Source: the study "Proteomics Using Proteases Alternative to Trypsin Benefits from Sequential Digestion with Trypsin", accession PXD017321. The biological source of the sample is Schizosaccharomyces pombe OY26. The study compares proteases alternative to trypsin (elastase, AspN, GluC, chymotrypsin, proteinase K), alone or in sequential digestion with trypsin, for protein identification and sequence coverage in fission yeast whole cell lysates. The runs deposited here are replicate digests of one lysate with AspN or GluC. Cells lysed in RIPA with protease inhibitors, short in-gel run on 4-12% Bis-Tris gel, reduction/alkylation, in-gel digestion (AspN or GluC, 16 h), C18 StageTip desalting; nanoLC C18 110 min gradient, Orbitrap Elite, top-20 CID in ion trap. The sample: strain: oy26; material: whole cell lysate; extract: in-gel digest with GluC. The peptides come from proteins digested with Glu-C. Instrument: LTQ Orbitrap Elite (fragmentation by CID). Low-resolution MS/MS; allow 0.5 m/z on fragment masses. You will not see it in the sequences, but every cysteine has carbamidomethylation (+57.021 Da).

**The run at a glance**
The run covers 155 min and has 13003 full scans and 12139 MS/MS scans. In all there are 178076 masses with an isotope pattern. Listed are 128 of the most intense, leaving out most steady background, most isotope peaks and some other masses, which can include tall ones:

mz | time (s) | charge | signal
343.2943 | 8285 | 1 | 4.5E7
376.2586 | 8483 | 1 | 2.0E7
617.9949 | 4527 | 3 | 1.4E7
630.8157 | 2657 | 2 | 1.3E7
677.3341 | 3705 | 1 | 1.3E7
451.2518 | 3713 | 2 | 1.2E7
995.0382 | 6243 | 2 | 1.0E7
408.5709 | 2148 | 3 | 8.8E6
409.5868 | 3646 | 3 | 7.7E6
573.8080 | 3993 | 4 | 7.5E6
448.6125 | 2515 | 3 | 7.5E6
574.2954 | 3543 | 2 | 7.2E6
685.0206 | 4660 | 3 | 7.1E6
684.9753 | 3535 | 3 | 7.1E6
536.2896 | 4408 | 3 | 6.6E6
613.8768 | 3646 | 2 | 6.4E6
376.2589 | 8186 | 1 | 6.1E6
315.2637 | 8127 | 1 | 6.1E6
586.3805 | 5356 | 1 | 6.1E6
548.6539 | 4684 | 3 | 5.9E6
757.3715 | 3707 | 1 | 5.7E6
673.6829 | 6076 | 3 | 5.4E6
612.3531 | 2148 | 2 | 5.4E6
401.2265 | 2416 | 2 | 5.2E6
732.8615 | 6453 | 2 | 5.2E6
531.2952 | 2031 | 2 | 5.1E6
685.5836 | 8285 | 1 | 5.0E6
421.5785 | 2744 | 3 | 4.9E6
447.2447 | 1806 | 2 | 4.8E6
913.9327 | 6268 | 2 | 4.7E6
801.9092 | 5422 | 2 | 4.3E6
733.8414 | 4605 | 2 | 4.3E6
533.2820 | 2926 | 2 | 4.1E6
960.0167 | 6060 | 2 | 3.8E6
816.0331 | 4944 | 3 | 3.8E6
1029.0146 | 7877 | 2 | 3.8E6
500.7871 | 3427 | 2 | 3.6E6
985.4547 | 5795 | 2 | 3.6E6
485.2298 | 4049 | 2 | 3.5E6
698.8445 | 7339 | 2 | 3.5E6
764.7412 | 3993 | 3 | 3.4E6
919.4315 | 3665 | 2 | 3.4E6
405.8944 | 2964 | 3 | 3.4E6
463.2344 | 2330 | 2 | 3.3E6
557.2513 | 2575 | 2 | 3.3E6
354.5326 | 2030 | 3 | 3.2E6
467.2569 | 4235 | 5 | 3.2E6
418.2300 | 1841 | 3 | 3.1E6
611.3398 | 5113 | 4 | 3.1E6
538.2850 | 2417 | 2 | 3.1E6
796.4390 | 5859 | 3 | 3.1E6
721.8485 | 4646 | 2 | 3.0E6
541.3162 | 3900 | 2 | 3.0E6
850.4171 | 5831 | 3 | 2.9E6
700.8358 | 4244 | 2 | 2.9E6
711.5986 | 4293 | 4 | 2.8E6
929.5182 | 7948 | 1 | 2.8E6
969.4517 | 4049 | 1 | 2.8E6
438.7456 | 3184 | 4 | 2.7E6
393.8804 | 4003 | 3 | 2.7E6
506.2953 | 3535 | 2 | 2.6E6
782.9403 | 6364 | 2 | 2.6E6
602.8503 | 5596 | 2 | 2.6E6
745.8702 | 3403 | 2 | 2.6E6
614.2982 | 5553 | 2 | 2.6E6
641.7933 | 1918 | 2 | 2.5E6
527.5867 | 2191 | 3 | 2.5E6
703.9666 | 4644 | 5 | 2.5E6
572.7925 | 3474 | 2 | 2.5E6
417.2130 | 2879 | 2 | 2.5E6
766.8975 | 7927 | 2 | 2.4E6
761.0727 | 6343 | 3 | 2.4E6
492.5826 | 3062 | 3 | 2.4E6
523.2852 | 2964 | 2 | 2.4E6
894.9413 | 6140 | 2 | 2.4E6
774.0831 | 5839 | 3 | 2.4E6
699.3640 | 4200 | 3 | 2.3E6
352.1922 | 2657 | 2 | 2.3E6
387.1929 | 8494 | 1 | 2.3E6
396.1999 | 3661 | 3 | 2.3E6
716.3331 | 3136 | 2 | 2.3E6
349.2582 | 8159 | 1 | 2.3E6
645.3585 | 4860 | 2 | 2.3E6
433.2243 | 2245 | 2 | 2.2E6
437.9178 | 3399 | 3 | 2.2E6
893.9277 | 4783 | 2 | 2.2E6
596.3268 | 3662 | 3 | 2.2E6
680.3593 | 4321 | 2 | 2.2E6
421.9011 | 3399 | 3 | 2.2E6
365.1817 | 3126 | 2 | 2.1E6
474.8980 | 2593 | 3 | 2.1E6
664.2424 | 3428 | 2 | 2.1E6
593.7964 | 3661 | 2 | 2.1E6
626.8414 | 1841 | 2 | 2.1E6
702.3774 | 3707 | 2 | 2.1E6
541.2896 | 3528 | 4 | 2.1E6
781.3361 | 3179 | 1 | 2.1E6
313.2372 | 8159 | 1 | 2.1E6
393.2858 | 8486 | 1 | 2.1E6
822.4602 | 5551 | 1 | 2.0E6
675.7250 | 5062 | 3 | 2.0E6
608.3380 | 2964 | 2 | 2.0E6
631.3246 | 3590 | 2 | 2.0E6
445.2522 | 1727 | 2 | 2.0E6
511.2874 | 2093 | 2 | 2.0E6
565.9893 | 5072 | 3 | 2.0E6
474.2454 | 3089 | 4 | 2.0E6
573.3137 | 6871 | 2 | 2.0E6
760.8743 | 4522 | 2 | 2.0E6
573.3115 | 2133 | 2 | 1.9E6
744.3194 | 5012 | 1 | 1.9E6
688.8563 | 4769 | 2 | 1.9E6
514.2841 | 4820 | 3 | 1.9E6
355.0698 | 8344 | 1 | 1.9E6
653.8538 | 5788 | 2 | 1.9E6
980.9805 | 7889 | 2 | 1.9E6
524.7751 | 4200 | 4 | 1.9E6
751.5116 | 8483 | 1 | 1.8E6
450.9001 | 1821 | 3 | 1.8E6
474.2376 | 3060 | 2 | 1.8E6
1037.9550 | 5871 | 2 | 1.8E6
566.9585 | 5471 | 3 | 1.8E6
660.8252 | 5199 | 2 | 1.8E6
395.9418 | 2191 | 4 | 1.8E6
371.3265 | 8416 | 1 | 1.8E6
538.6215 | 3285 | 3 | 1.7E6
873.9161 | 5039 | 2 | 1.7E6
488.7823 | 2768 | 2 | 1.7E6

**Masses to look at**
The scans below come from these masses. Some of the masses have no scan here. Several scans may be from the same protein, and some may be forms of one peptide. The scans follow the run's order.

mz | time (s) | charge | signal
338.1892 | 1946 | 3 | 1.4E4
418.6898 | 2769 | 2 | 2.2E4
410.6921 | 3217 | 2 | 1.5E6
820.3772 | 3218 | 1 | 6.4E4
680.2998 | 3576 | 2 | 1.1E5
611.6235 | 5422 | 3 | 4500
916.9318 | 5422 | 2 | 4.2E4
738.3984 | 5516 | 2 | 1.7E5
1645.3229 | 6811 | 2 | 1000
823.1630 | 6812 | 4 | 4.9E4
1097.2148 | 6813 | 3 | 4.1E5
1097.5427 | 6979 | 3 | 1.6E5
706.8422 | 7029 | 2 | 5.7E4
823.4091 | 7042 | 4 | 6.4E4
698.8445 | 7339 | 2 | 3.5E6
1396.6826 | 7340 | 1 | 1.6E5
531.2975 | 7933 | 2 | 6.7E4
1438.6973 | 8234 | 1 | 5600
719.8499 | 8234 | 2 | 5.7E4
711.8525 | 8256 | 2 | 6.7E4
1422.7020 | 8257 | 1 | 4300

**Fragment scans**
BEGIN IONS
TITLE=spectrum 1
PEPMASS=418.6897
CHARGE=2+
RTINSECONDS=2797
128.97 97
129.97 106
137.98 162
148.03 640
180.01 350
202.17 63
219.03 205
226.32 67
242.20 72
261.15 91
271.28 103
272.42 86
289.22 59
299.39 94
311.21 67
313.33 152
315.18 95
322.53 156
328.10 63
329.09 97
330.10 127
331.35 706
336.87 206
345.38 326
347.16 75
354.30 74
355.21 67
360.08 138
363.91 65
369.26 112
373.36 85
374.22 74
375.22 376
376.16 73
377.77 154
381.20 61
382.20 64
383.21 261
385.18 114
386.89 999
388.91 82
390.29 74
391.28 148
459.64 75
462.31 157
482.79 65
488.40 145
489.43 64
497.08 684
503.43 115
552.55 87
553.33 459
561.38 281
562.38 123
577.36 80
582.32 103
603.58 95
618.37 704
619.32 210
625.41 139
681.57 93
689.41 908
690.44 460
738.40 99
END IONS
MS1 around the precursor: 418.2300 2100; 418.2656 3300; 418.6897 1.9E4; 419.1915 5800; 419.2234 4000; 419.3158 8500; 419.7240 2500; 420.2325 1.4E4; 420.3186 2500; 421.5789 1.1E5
Fragment ions: [(148.03, "y1 +E"), (462.31, "y4 +WGA"), (618.37, "y5 +R"), (383.21, "y6++ +M[Oxidation]"), (375.22, "b3 +AM[Oxidation]R"), (561.38, "b4 +W"), (689.41, "b6 +GA"), (345.38, "b6++"), (347.16, "a3"), (219.03, "y2 or b2"), (376.16, "b3 isotope"), (562.38, "b4 isotope"), (619.32, "y5 isotope"), (690.44, "b6 isotope")]
Ranked matches:
1. AM[Oxidation]RWGAE (0.99)
Protein: Enolase 1-1 (eno101, P40370)

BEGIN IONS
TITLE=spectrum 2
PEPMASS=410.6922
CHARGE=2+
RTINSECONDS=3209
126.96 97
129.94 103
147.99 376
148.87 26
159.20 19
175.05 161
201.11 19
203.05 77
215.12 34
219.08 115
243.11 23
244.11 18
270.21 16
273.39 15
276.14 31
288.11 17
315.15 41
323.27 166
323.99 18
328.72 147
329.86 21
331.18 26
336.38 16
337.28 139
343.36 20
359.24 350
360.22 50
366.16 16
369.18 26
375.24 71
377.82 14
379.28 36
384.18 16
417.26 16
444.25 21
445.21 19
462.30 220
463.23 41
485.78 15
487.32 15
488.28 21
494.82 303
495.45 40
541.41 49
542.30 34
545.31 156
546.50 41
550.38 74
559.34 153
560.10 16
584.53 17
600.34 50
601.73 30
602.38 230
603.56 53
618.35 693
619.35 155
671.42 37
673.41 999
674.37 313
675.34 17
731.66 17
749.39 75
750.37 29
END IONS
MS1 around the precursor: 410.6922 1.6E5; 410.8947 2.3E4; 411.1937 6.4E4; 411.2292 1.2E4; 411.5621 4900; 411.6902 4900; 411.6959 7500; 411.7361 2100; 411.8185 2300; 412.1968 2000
Against scan 1, the neutral mass is about 16.00 Da lighter. Shared peaks include scan 1's y1, y4 and y5. Shifted by that mass, divided by the ion's charge: that scan's b3 to 359.24, b4 to 545.31, b6 to 673.41, b6++ to 337.28, y6++ to 375.24.
Fragment ions: [(147.99, "y1 +E"), (219.08, "y2 +A"), (276.14, "y3 +G"), (462.30, "y4 +W"), (618.35, "y5 +R"), (749.39, "y6 +M"), (375.24, "y6++"), (203.05, "b2 +AM"), (359.24, "b3 +R"), (545.31, "b4 +W"), (602.38, "b5 +G"), (673.41, "b6 +A"), (337.28, "b6++"), (444.25, "y4-H2O"), (600.34, "y5-H2O"), (175.05, "a2"), (331.18, "a3"), (360.22, "b3 isotope"), (463.23, "y4 isotope"), (546.50, "b4 isotope"), (603.56, "b5 isotope"), (619.35, "y5 isotope"), (674.37, "b6 isotope"), (750.37, "y6 isotope")]
Ranked matches:
1. AMRWGAE (0.99)
Protein: Enolase 1-1 (eno101, P40370)

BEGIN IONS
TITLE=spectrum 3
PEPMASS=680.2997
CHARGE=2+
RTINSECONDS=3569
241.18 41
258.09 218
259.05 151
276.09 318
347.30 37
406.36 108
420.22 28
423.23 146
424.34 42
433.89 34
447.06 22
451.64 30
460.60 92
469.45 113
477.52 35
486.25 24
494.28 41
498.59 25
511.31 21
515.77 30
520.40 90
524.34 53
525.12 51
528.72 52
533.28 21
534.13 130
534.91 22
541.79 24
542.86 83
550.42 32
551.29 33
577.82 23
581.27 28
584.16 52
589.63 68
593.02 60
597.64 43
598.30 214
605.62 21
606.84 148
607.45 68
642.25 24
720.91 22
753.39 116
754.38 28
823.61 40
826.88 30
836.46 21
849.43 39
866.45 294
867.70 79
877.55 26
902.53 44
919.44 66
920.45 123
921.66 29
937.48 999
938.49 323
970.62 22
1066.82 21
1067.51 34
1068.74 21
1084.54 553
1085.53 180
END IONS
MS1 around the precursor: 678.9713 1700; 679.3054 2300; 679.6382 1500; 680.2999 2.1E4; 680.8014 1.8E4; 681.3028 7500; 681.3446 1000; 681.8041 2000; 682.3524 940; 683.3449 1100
Fragment ions: [(276.09, "y2 +QE"), (423.23, "y3 +F"), (494.28, "y4 +A"), (607.45, "y5 +L"), (836.46, "y8 +GGD"), (524.34, "b6"), (581.27, "b7 +G"), (753.39, "b9 +GD"), (866.45, "b10 +L"), (937.48, "b11 +A"), (469.45, "b11++"), (1084.54, "b12 +F"), (542.86, "b12++"), (606.84, "b13++ +Q"), (258.09, "y2-H2O"), (849.43, "b10-NH3"), (919.44, "b11-H2O"), (920.45, "b11-NH3"), (1067.51, "b12-NH3"), (424.34, "y3 isotope"), (754.38, "b9 isotope"), (938.49, "b11 isotope"), (1085.53, "b12 isotope")]
Ranked matches:
1. NGGSHAGGDLAFQE (0.99)
Protein: Enolase 1-1 (eno101, P40370)

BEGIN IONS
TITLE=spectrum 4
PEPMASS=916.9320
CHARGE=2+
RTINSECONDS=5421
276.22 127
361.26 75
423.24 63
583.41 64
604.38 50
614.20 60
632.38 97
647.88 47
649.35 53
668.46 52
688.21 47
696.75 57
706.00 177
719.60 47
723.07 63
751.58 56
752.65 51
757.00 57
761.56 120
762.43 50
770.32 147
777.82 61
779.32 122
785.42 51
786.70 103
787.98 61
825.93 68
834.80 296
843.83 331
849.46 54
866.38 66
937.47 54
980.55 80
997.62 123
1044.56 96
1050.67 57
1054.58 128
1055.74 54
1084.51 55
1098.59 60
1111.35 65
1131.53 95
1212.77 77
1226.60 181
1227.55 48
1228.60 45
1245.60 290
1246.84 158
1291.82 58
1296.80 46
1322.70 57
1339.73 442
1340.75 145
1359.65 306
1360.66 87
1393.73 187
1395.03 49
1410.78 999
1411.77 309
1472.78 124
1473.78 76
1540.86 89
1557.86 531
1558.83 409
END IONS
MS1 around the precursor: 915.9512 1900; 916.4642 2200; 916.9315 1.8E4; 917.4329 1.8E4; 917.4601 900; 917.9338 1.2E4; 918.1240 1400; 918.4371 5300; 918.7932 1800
Against scan 3, the neutral mass is about 473.26 Da heavier. Shared peaks include scan 3's y2 and y3. Moved by the same mass: scan 3's b6 to 997.62 (b10 here), b7 to 1054.58 (b11 here), b9 to 1226.60 (b13 here), b10 to 1339.73 (b14 here), b11 to 1410.78 (b15 here).
Fragment ions: [(276.22, "y2 +QE"), (423.24, "y3 +F"), (779.32, "y7"), (1044.56, "y10 +HAG"), (1131.53, "y11 +S"), (1245.60, "y13 +GG"), (1359.65, "y14 +N"), (1472.78, "y15 +L"), (786.70, "y16++ +V"), (361.26, "b3 +FNV"), (997.62, "b10"), (1054.58, "b11 +G"), (1226.60, "b13 +GD"), (1339.73, "b14 +L"), (1410.78, "b15 +A"), (706.00, "b15++"), (1557.86, "b16 +F"), (980.55, "b10-NH3"), (1322.70, "b14-NH3"), (1393.73, "b15-NH3"), (1540.86, "b16-NH3"), (761.56, "a8"), (843.83, "y17++ or b17++"), (1055.74, "b11 isotope"), (1340.75, "b14 isotope"), (1360.66, "y14 isotope"), (1411.77, "b15 isotope"), (1473.78, "y15 isotope"), (1558.83, "b16 isotope")]
Ranked matches:
1. FNVLNGGSHAGGDLAFQE (0.99)
Protein: Enolase 1-1 (eno101, P40370)

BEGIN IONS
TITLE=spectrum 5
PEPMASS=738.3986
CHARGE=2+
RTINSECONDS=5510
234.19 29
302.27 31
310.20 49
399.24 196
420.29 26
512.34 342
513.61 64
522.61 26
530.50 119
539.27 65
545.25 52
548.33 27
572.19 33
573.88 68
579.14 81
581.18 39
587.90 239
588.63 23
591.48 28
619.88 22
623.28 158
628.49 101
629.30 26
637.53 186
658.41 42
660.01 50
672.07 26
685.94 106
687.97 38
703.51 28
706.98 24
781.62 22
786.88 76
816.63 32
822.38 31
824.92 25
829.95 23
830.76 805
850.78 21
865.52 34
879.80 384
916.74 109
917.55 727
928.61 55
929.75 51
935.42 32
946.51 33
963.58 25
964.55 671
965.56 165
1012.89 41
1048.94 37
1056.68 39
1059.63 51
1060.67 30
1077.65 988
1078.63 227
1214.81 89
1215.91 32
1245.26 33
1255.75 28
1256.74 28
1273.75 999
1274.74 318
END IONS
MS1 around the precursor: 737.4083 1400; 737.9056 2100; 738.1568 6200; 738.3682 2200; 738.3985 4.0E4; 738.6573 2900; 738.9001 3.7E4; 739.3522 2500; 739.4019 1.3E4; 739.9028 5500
Fragment ions: [(302.27, "y3 +VPS"), (399.24, "y4 +P"), (512.34, "y5 +L"), (928.61, "y9"), (1056.68, "y10 +K"), (1214.81, "y12 +GT"), (420.29, "b4"), (548.33, "b5 +K"), (865.52, "b8 +GPY"), (964.55, "b9 +V"), (1077.65, "b10 +L"), (587.90, "b11++ +P"), (1273.75, "b12 +V"), (637.53, "b12++"), (685.94, "b13++ +P"), (946.51, "b9-H2O"), (1059.63, "b10-H2O"), (1255.75, "b12-H2O"), (628.49, "b12-H2O++"), (234.19, "a2"), (530.50, "b10-H2O++ or b5-H2O"), (965.56, "b9 isotope"), (1078.63, "b10 isotope"), (1215.91, "y12 isotope"), (1274.74, "b12 isotope")]
Ranked matches:
1. NFGTKGPYVLPVPS (0.99)
Protein: Enolase 1-1 (eno101, P40370)

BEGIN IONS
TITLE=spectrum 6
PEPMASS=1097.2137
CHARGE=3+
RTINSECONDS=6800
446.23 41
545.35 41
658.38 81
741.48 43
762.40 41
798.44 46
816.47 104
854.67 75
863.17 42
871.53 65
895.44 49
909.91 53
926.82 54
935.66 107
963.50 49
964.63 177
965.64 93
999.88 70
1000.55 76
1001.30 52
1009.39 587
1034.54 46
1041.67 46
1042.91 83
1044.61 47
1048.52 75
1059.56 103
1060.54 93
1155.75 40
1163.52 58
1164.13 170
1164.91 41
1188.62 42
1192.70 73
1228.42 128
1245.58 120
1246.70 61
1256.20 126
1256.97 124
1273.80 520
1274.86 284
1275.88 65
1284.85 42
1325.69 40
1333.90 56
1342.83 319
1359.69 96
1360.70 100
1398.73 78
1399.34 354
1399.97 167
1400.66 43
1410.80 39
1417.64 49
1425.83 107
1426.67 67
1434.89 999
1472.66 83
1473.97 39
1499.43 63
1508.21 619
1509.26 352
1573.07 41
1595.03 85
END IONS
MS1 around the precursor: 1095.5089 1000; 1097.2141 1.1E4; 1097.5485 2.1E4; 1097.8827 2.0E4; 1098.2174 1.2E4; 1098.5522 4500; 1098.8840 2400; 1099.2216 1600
Compared with scan 4, the neutral mass is about 1456.77 Da heavier. Recurring here: that scan's y10, y13, y14 and y15.
Fragment ions: [(1044.61, "y10"), (1188.62, "y12 +GS"), (1245.58, "y13 +G"), (1359.69, "y14 +N"), (1472.66, "y15 +L"), (1009.39, "y20++"), (964.63, "b9"), (1273.80, "b12 +LPV"), (909.91, "b17++"), (1256.20, "b25++"), (1284.85, "b26++ +G"), (1398.73, "b28++ +DL"), (1508.21, "b30++ +AF"), (762.40, "y7-NH3"), (1059.56, "b10-H2O or y31+++"), (965.64, "b9 isotope"), (1246.70, "y13 isotope"), (1274.86, "b12 isotope"), (1360.70, "y14 isotope")]
Ranked matches:
1. NFGTKGPYVLPVPSFNVLNGGSHAGGDLAFQE (0.90)
Protein: Enolase 1-1 (eno101, P40370)

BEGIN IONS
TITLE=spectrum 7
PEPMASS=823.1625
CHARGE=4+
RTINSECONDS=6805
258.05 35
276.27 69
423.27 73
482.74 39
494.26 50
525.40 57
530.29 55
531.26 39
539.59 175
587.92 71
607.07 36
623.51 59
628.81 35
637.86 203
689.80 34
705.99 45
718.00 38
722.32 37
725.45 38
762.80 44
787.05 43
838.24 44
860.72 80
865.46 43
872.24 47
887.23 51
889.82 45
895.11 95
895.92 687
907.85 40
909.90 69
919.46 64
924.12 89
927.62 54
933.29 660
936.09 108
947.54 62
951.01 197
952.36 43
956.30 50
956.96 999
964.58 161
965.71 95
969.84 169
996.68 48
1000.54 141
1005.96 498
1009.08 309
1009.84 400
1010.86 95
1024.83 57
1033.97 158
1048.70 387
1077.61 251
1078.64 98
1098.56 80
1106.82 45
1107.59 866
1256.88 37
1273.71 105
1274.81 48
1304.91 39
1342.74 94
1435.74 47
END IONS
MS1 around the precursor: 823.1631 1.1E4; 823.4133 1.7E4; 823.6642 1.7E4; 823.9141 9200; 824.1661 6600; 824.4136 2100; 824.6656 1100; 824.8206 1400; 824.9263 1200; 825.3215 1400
The same neutral mass as scan 6, in a different charge state and at about the same time. Recurring here: that scan's b9, b12 and y20++.
Fragment ions: [(276.27, "y2 +QE"), (423.27, "y3 +F"), (494.26, "y4 +A"), (722.32, "y6 +DL"), (623.51, "y13++"), (1009.08, "y20++"), (1435.74, "y28++"), (865.46, "b8"), (964.58, "b9 +V"), (482.74, "b9++"), (1077.61, "b10 +L"), (539.59, "b10++"), (587.92, "b11++ +P"), (1273.71, "b12 +V"), (895.11, "b27+++"), (933.29, "b28+++ +L"), (1005.96, "b30+++ +AF"), (258.05, "y2-H2O"), (530.29, "b5-H2O"), (947.54, "b9-NH3"), (956.96, "b18-H2O++ or b29+++"), (965.71, "b9 isotope"), (1078.64, "b10 isotope"), (1274.81, "b12 isotope")]
Ranked matches:
1. NFGTKGPYVLPVPSFNVLNGGSHAGGDLAFQE (0.99)
Protein: Enolase 1-1 (eno101, P40370)

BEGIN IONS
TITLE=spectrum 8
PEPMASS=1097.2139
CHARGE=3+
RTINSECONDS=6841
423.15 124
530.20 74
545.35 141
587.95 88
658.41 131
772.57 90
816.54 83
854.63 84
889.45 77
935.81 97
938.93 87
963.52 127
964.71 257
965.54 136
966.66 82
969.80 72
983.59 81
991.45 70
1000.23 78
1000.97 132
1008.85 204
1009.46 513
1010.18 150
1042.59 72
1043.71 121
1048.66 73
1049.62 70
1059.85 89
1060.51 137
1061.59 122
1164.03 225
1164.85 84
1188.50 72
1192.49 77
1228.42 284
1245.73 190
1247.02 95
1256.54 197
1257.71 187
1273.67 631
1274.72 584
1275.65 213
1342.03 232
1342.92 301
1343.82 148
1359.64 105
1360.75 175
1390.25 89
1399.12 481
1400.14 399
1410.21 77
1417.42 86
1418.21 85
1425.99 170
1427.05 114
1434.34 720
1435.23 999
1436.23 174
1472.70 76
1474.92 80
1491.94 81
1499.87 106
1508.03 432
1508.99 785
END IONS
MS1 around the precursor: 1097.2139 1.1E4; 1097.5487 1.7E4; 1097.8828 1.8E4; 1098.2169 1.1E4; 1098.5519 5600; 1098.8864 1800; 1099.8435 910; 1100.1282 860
The same precursor as scan 6. Shared peaks include that scan's b25++, b28++, b30++, y12, y13, y14, y15 and y20++.
Fragment ions: [(423.15, "y3 +FQE"), (1188.50, "y12"), (1245.73, "y13 +G"), (1359.64, "y14 +N"), (1472.70, "y15 +L"), (1009.46, "y20++"), (1164.03, "y23++ +LPV"), (991.45, "y29+++"), (964.71, "b9"), (587.95, "b11++ +LP"), (1273.67, "b12 +V"), (1192.49, "b23++"), (1256.54, "b25++ +AG"), (1399.12, "b28++ +GDL"), (1434.34, "b29++ +A"), (1508.03, "b30++ +F"), (1048.66, "b31+++ +Q"), (965.54, "b9 isotope"), (1274.72, "b12 isotope")]
Ranked matches:
1. NFGTKGPYVLPVPSFNVLNGGSHAGGDLAFQE (0.90)
Protein: Enolase 1-1 (eno101, P40370)

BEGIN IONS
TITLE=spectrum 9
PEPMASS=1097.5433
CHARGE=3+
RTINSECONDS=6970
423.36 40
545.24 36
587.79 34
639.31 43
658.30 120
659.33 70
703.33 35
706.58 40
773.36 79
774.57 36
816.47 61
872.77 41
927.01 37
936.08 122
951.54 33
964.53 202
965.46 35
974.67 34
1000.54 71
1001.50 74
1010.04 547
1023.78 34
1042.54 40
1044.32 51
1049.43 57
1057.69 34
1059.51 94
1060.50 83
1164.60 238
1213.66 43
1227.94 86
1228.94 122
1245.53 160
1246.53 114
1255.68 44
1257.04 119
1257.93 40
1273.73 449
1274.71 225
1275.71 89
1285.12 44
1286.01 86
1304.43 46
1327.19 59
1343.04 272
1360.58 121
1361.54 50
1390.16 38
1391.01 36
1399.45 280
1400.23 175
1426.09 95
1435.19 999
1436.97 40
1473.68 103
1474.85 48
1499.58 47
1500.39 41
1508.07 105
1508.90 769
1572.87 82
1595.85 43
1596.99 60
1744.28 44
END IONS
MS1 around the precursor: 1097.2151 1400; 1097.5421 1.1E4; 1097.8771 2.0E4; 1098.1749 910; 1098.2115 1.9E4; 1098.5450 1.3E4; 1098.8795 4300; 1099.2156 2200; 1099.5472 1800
Relative to scan 7, this peptide measures about 0.99 Da heavier. The peaks in common include that scan's b9, b11++ and b12.
Fragment ions: [(1245.53, "y13"), (1360.58, "y14 +N[Deamidated]"), (1473.68, "y15 +L"), (1213.66, "y24++"), (964.53, "b9"), (587.79, "b11++ +LP"), (1273.73, "b12 +V"), (1023.78, "b19++"), (1227.94, "b24++"), (1257.04, "b25++ +G"), (1285.12, "b26++ +G"), (1343.04, "b27++ +D"), (1399.45, "b28++ +L"), (1435.19, "b29++ +A"), (1508.07, "b30++ +F"), (1255.68, "b12-H2O"), (1390.16, "b28-H2O++"), (1426.09, "b29-H2O++ or b29-NH3++"), (965.46, "b9 isotope"), (1246.53, "y13 isotope"), (1274.71, "b12 isotope"), (1361.54, "y14 isotope"), (1474.85, "y15 isotope")]
Ranked matches:
1. NFGTKGPYVLPVPSFNVLN[Deamidated]GGSHAGGDLAFQE (0.95)
Protein: Enolase 1-1 (eno101, P40370)

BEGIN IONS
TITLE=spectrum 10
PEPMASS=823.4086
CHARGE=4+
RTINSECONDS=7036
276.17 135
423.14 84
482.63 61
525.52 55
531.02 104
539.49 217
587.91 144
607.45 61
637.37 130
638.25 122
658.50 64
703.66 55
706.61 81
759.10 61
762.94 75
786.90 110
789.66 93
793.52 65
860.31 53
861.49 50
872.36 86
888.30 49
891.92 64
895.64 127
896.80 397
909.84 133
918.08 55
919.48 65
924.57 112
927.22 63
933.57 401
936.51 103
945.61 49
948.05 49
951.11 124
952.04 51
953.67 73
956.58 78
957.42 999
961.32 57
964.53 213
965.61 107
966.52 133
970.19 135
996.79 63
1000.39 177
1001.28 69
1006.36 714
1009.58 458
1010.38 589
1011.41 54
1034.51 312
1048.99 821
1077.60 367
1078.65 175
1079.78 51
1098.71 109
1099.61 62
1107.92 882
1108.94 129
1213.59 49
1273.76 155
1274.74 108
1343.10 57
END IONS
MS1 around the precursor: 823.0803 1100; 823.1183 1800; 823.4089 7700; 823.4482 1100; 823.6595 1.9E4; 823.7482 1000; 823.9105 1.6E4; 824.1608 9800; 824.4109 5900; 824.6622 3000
Fragment ions: [(276.17, "y2 +QE"), (423.14, "y3 +F"), (607.45, "y5 +LA"), (961.32, "y19++"), (1009.58, "y20++ +P"), (1107.92, "y22++ +PV"), (1213.59, "y24++ +VL"), (964.53, "b9"), (1077.60, "b10 +L"), (539.49, "b10++"), (587.91, "b11++ +P"), (1273.76, "b12 +V"), (637.37, "b12++"), (909.84, "b17++"), (966.52, "b18++ +L"), (895.64, "b27+++"), (933.57, "b28+++ +L"), (1048.99, "b31+++ +AFQ"), (1098.71, "y22-H2O++"), (936.51, "a9"), (965.61, "b9 isotope"), (1078.65, "b10 isotope"), (1274.74, "b12 isotope")]
Ranked matches:
1. NFGTKGPYVLPVPSFN[Deamidated]VLNGGSHAGGDLAFQE (0.45)
2. NFGTKGPYVLPVPSFNVLN[Deamidated]GGSHAGGDLAFQE (0.25)
Protein: Enolase 1-1 (eno101, P40370), if the peptide is right

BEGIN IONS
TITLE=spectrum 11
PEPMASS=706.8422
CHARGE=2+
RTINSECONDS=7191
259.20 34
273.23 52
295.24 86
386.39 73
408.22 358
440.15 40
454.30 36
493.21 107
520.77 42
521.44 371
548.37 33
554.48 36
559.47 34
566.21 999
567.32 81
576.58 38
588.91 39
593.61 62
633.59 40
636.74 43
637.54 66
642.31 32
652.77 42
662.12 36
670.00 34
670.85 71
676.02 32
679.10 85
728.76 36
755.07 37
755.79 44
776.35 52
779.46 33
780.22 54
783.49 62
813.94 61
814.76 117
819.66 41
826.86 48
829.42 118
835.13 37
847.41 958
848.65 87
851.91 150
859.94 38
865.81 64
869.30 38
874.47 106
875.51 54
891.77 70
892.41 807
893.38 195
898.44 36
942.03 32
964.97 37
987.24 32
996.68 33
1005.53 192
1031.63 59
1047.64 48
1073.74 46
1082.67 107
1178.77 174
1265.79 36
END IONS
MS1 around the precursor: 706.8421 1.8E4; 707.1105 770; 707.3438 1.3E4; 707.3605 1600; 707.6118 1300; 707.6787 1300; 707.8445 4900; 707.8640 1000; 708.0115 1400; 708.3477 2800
Fragment ions: [(566.21, "y5"), (892.41, "y9"), (1005.53, "y10 +L"), (295.24, "b2 +FM[Oxidation]"), (408.22, "b3 +I"), (521.44, "b4 +L"), (776.35, "b7 +PTG"), (847.41, "b8 +A"), (1031.63, "b10 +PS"), (1178.77, "b11 +F"), (548.37, "y5-H2O"), (874.47, "y9-H2O"), (829.42, "b8-H2O"), (493.21, "a4"), (567.32, "y5 isotope"), (875.51, "y9-H2O isotope"), (893.38, "y9 isotope")]
Ranked matches:
1. FM[Oxidation]ILPTGAPSFSE (0.99)
Protein: Enolase 1-1 (eno101, P40370)

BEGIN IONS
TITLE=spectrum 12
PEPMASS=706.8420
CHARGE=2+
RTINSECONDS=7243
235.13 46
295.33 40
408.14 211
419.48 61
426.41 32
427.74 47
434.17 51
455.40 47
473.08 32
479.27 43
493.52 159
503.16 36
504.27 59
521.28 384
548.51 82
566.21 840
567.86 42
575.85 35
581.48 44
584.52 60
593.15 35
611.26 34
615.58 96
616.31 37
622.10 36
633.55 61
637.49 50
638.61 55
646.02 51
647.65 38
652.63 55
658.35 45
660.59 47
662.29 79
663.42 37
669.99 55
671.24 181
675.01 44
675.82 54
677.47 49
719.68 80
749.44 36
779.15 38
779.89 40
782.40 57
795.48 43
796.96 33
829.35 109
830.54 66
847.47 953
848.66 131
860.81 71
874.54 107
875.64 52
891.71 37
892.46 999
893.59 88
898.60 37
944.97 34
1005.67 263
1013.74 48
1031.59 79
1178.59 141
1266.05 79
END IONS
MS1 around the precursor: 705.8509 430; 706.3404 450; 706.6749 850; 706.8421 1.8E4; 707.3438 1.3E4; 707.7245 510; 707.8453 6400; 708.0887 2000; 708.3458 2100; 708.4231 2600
Same precursor as scan 11. Recurring here: that scan's b3, b4, b8, b10, b11, y5, y9 and y10.
Fragment ions: [(235.13, "y2 +SE"), (566.21, "y5 +PSF"), (795.48, "y8 +TGA"), (892.46, "y9 +P"), (1005.67, "y10 +L"), (295.33, "b2 +FM[Oxidation]"), (408.14, "b3 +I"), (521.28, "b4 +L"), (719.68, "b6 +PT"), (847.47, "b8 +GA"), (1031.59, "b10 +PS"), (1178.59, "b11 +F"), (874.54, "y9-H2O"), (829.35, "b8-H2O"), (493.52, "a4"), (830.54, "b8-H2O isotope"), (848.66, "b8 isotope"), (875.64, "y9-H2O isotope"), (893.59, "y9 isotope")]
Ranked matches:
1. FM[Oxidation]ILPTGAPSFSE (0.99)
Protein: Enolase 1-1 (eno101, P40370)

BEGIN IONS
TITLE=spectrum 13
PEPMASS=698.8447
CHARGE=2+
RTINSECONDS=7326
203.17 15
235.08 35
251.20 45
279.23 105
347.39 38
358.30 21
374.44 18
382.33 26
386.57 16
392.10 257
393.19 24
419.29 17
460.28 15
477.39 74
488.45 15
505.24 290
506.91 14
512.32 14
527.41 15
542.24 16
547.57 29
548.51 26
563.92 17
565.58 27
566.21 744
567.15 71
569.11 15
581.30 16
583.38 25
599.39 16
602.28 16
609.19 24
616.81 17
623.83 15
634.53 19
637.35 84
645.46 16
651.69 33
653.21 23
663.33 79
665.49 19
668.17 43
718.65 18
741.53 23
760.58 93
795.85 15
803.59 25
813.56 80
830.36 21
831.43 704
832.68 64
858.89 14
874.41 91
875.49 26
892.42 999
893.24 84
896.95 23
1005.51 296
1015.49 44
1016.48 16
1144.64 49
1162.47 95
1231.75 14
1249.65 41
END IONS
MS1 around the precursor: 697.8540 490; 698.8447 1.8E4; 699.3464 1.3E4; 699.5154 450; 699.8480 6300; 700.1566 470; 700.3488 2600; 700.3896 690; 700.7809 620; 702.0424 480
Compared with scan 12, this peptide measures about 15.99 Da lighter. Shared peaks include that scan's y2, y5, y9 and y10. Moved by the same mass: scan 12's b2 to 279.23, b3 to 392.10, b4 to 505.24, b8 to 831.43, b10 to 1015.49.
Fragment ions: [(235.08, "y2 +SE"), (382.33, "y3 +F"), (566.21, "y5 +PS"), (637.35, "y6 +A"), (892.42, "y9 +PTG"), (1005.51, "y10 +L"), (279.23, "b2 +FM"), (392.10, "b3 +I"), (505.24, "b4 +L"), (760.58, "b7 +PTG"), (831.43, "b8 +A"), (1015.49, "b10 +PS"), (1162.47, "b11 +F"), (874.41, "y9-H2O"), (813.56, "b8-H2O"), (1144.64, "b11-H2O"), (251.20, "a2"), (477.39, "a4"), (393.19, "b3 isotope"), (567.15, "y5 isotope"), (875.49, "y9-H2O isotope"), (893.24, "y9 isotope"), (1016.48, "b10 isotope")]
Ranked matches:
1. FMILPTGAPSFSE (0.99)
Protein: Enolase 1-1 (eno101, P40370)

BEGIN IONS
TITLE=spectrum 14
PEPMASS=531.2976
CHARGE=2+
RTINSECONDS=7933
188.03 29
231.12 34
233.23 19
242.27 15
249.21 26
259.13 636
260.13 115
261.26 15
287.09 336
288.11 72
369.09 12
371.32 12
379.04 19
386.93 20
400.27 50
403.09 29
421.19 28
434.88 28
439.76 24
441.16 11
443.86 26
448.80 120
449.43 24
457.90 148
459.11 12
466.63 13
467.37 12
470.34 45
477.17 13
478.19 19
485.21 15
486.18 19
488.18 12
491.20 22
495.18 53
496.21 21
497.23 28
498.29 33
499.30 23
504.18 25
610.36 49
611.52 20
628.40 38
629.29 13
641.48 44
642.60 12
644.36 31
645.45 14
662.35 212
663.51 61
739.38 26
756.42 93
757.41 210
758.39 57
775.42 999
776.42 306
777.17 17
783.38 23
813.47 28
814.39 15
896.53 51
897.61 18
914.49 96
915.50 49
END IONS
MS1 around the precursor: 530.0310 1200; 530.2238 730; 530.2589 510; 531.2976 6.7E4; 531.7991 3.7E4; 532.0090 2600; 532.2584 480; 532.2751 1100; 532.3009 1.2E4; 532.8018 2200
Fragment ions: [(249.21, "y2 +TE"), (421.19, "y4 +DG"), (662.35, "y6 +KL"), (775.42, "y7 +L"), (287.09, "b2 +[Delta:H(2)C(2)]-FL"), (400.27, "b3 +L"), (641.48, "b5 +KL"), (756.42, "b6 +D"), (813.47, "b7 +G"), (914.49, "b8 +T"), (457.90, "b8++"), (231.12, "y2-H2O"), (403.09, "y4-H2O"), (644.36, "y6-H2O"), (757.41, "y7-H2O"), (739.38, "b6-NH3"), (896.53, "b8-H2O"), (448.80, "b8-H2O++"), (259.13, "a2"), (642.60, "b5 isotope"), (645.45, "y6-H2O isotope"), (663.51, "y6 isotope"), (776.42, "y7 isotope"), (814.39, "b7 isotope"), (915.50, "b8 isotope")]
Ranked matches:
1. [Delta:H(2)C(2)]-FLLKLDGTE (0.80)
Protein: Enolase 1-1 (eno101, P40370), if the peptide is right

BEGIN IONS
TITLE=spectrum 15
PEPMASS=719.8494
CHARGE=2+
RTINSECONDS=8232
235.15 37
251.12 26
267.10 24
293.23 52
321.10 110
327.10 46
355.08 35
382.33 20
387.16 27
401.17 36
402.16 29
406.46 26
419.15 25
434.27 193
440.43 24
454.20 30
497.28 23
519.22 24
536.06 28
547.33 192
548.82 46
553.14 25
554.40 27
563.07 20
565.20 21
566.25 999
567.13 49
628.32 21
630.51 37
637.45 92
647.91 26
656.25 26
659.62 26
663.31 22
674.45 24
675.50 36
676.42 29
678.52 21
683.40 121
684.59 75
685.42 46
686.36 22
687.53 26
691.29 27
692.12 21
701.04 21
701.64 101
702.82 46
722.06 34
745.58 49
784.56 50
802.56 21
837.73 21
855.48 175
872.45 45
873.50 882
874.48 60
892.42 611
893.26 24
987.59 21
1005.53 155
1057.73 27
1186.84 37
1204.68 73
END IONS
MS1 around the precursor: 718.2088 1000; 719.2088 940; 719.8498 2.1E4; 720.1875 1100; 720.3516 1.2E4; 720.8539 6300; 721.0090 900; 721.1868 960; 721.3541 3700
Relative to scan 11, this peptide measures about 26.01 Da heavier. Recurring here: scan 11's y5, y9 and y10. Moved by the same mass: scan 11's b2 to 321.10, b3 to 434.27, b4 to 547.33, b7 to 802.56, b8 to 873.50.
Fragment ions: [(235.15, "y2 +SE"), (382.33, "y3 +F"), (566.25, "y5 +PS"), (637.45, "y6 +A"), (892.42, "y9 +PTG"), (1005.53, "y10 +L"), (321.10, "b2 +[Delta:H(2)C(2)]-FM[Oxidation]"), (434.27, "b3 +I"), (547.33, "b4 +L"), (745.58, "b6 +PT"), (802.56, "b7 +G"), (873.50, "b8 +A"), (1204.68, "b11 +PSF"), (987.59, "y10-H2O"), (855.48, "b8-H2O"), (293.23, "a2"), (567.13, "y5 isotope"), (893.26, "y9 isotope")]
Ranked matches:
1. [Delta:H(2)C(2)]-FM[Oxidation]ILPTGAPSFSE (0.90)
Protein: Enolase 1-1 (eno101, P40370)

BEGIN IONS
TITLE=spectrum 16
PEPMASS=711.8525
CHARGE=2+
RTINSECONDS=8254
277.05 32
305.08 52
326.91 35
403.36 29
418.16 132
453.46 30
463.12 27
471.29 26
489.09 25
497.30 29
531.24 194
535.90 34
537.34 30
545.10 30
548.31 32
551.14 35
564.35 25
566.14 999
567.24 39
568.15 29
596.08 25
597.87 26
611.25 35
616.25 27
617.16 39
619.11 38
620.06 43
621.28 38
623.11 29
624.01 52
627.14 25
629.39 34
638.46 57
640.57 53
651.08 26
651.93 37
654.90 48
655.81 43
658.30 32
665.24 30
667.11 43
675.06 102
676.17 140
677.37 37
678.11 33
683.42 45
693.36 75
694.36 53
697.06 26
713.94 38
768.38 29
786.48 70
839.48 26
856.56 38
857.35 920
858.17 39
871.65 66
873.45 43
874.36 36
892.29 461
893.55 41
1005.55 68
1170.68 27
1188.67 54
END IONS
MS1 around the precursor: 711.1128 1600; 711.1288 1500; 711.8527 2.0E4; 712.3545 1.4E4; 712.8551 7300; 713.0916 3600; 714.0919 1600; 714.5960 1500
Against scan 15, the neutral mass is about 15.99 Da lighter. Shared peaks include scan 15's y5, y9 and y10. Moved by the same mass: scan 15's b2 to 305.08, b3 to 418.16, b4 to 531.24, b7 to 786.48, b8 to 857.35.
Fragment ions: [(566.14, "y5"), (892.29, "y9"), (1005.55, "y10 +L"), (305.08, "b2 +[Delta:H(2)C(2)]-FM"), (418.16, "b3 +I"), (531.24, "b4 +L"), (786.48, "b7 +PTG"), (857.35, "b8 +A"), (1188.67, "b11 +PSF"), (676.17, "y7-H2O"), (768.38, "b7-H2O"), (839.48, "b8-H2O"), (1170.68, "b11-H2O"), (277.05, "a2"), (567.24, "y5 isotope"), (858.17, "b8 isotope")]
Ranked matches:
1. [Delta:H(2)C(2)]-FMILPTGAPSFSE (0.85)
Protein: Enolase 1-1 (eno101, P40370)

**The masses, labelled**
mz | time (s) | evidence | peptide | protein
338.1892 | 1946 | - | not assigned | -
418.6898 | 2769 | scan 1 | AM[Oxidation]RWGAE | eno101
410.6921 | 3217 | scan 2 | AMRWGAE | eno101
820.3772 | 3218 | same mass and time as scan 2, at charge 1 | AMRWGAE | eno101
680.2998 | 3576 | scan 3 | NGGSHAGGDLAFQE | eno101
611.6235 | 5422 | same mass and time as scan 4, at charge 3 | FNVLNGGSHAGGDLAFQE | eno101
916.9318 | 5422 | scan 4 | FNVLNGGSHAGGDLAFQE | eno101
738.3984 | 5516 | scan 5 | NFGTKGPYVLPVPS | eno101
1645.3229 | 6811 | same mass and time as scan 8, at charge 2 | NFGTKGPYVLPVPSFNVLNGGSHAGGDLAFQE | eno101
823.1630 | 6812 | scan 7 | NFGTKGPYVLPVPSFNVLNGGSHAGGDLAFQE | eno101
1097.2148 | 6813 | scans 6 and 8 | NFGTKGPYVLPVPSFNVLNGGSHAGGDLAFQE | eno101
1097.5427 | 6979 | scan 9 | NFGTKGPYVLPVPSFNVLN[Deamidated]GGSHAGGDLAFQE | eno101
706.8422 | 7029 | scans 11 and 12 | FM[Oxidation]ILPTGAPSFSE | eno101
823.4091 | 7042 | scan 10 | NFGTKGPYVLPVPSFN[Deamidated]VLNGGSHAGGDLAFQE (only a guess) | eno101, if the peptide is right
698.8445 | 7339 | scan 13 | FMILPTGAPSFSE | eno101
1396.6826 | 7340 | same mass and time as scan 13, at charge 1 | FMILPTGAPSFSE | eno101
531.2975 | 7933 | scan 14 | [Delta:H(2)C(2)]-FLLKLDGTE (uncertain) | eno101, if the peptide is right
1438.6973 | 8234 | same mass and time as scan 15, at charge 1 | [Delta:H(2)C(2)]-FM[Oxidation]ILPTGAPSFSE | eno101
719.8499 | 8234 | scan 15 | [Delta:H(2)C(2)]-FM[Oxidation]ILPTGAPSFSE | eno101
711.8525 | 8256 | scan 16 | [Delta:H(2)C(2)]-FMILPTGAPSFSE | eno101
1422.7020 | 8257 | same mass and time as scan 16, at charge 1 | [Delta:H(2)C(2)]-FMILPTGAPSFSE | eno101

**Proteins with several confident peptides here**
- Scans 1, 2, 3, 4, 5, 6, 7, 8, 9, 11, 12, 13, 15 and 16: 6 peptides of Enolase 1-1 (eno101, P40370). These scans cover residues 137-188 of its 439 residues. Scans 10 and 14 may belong here too.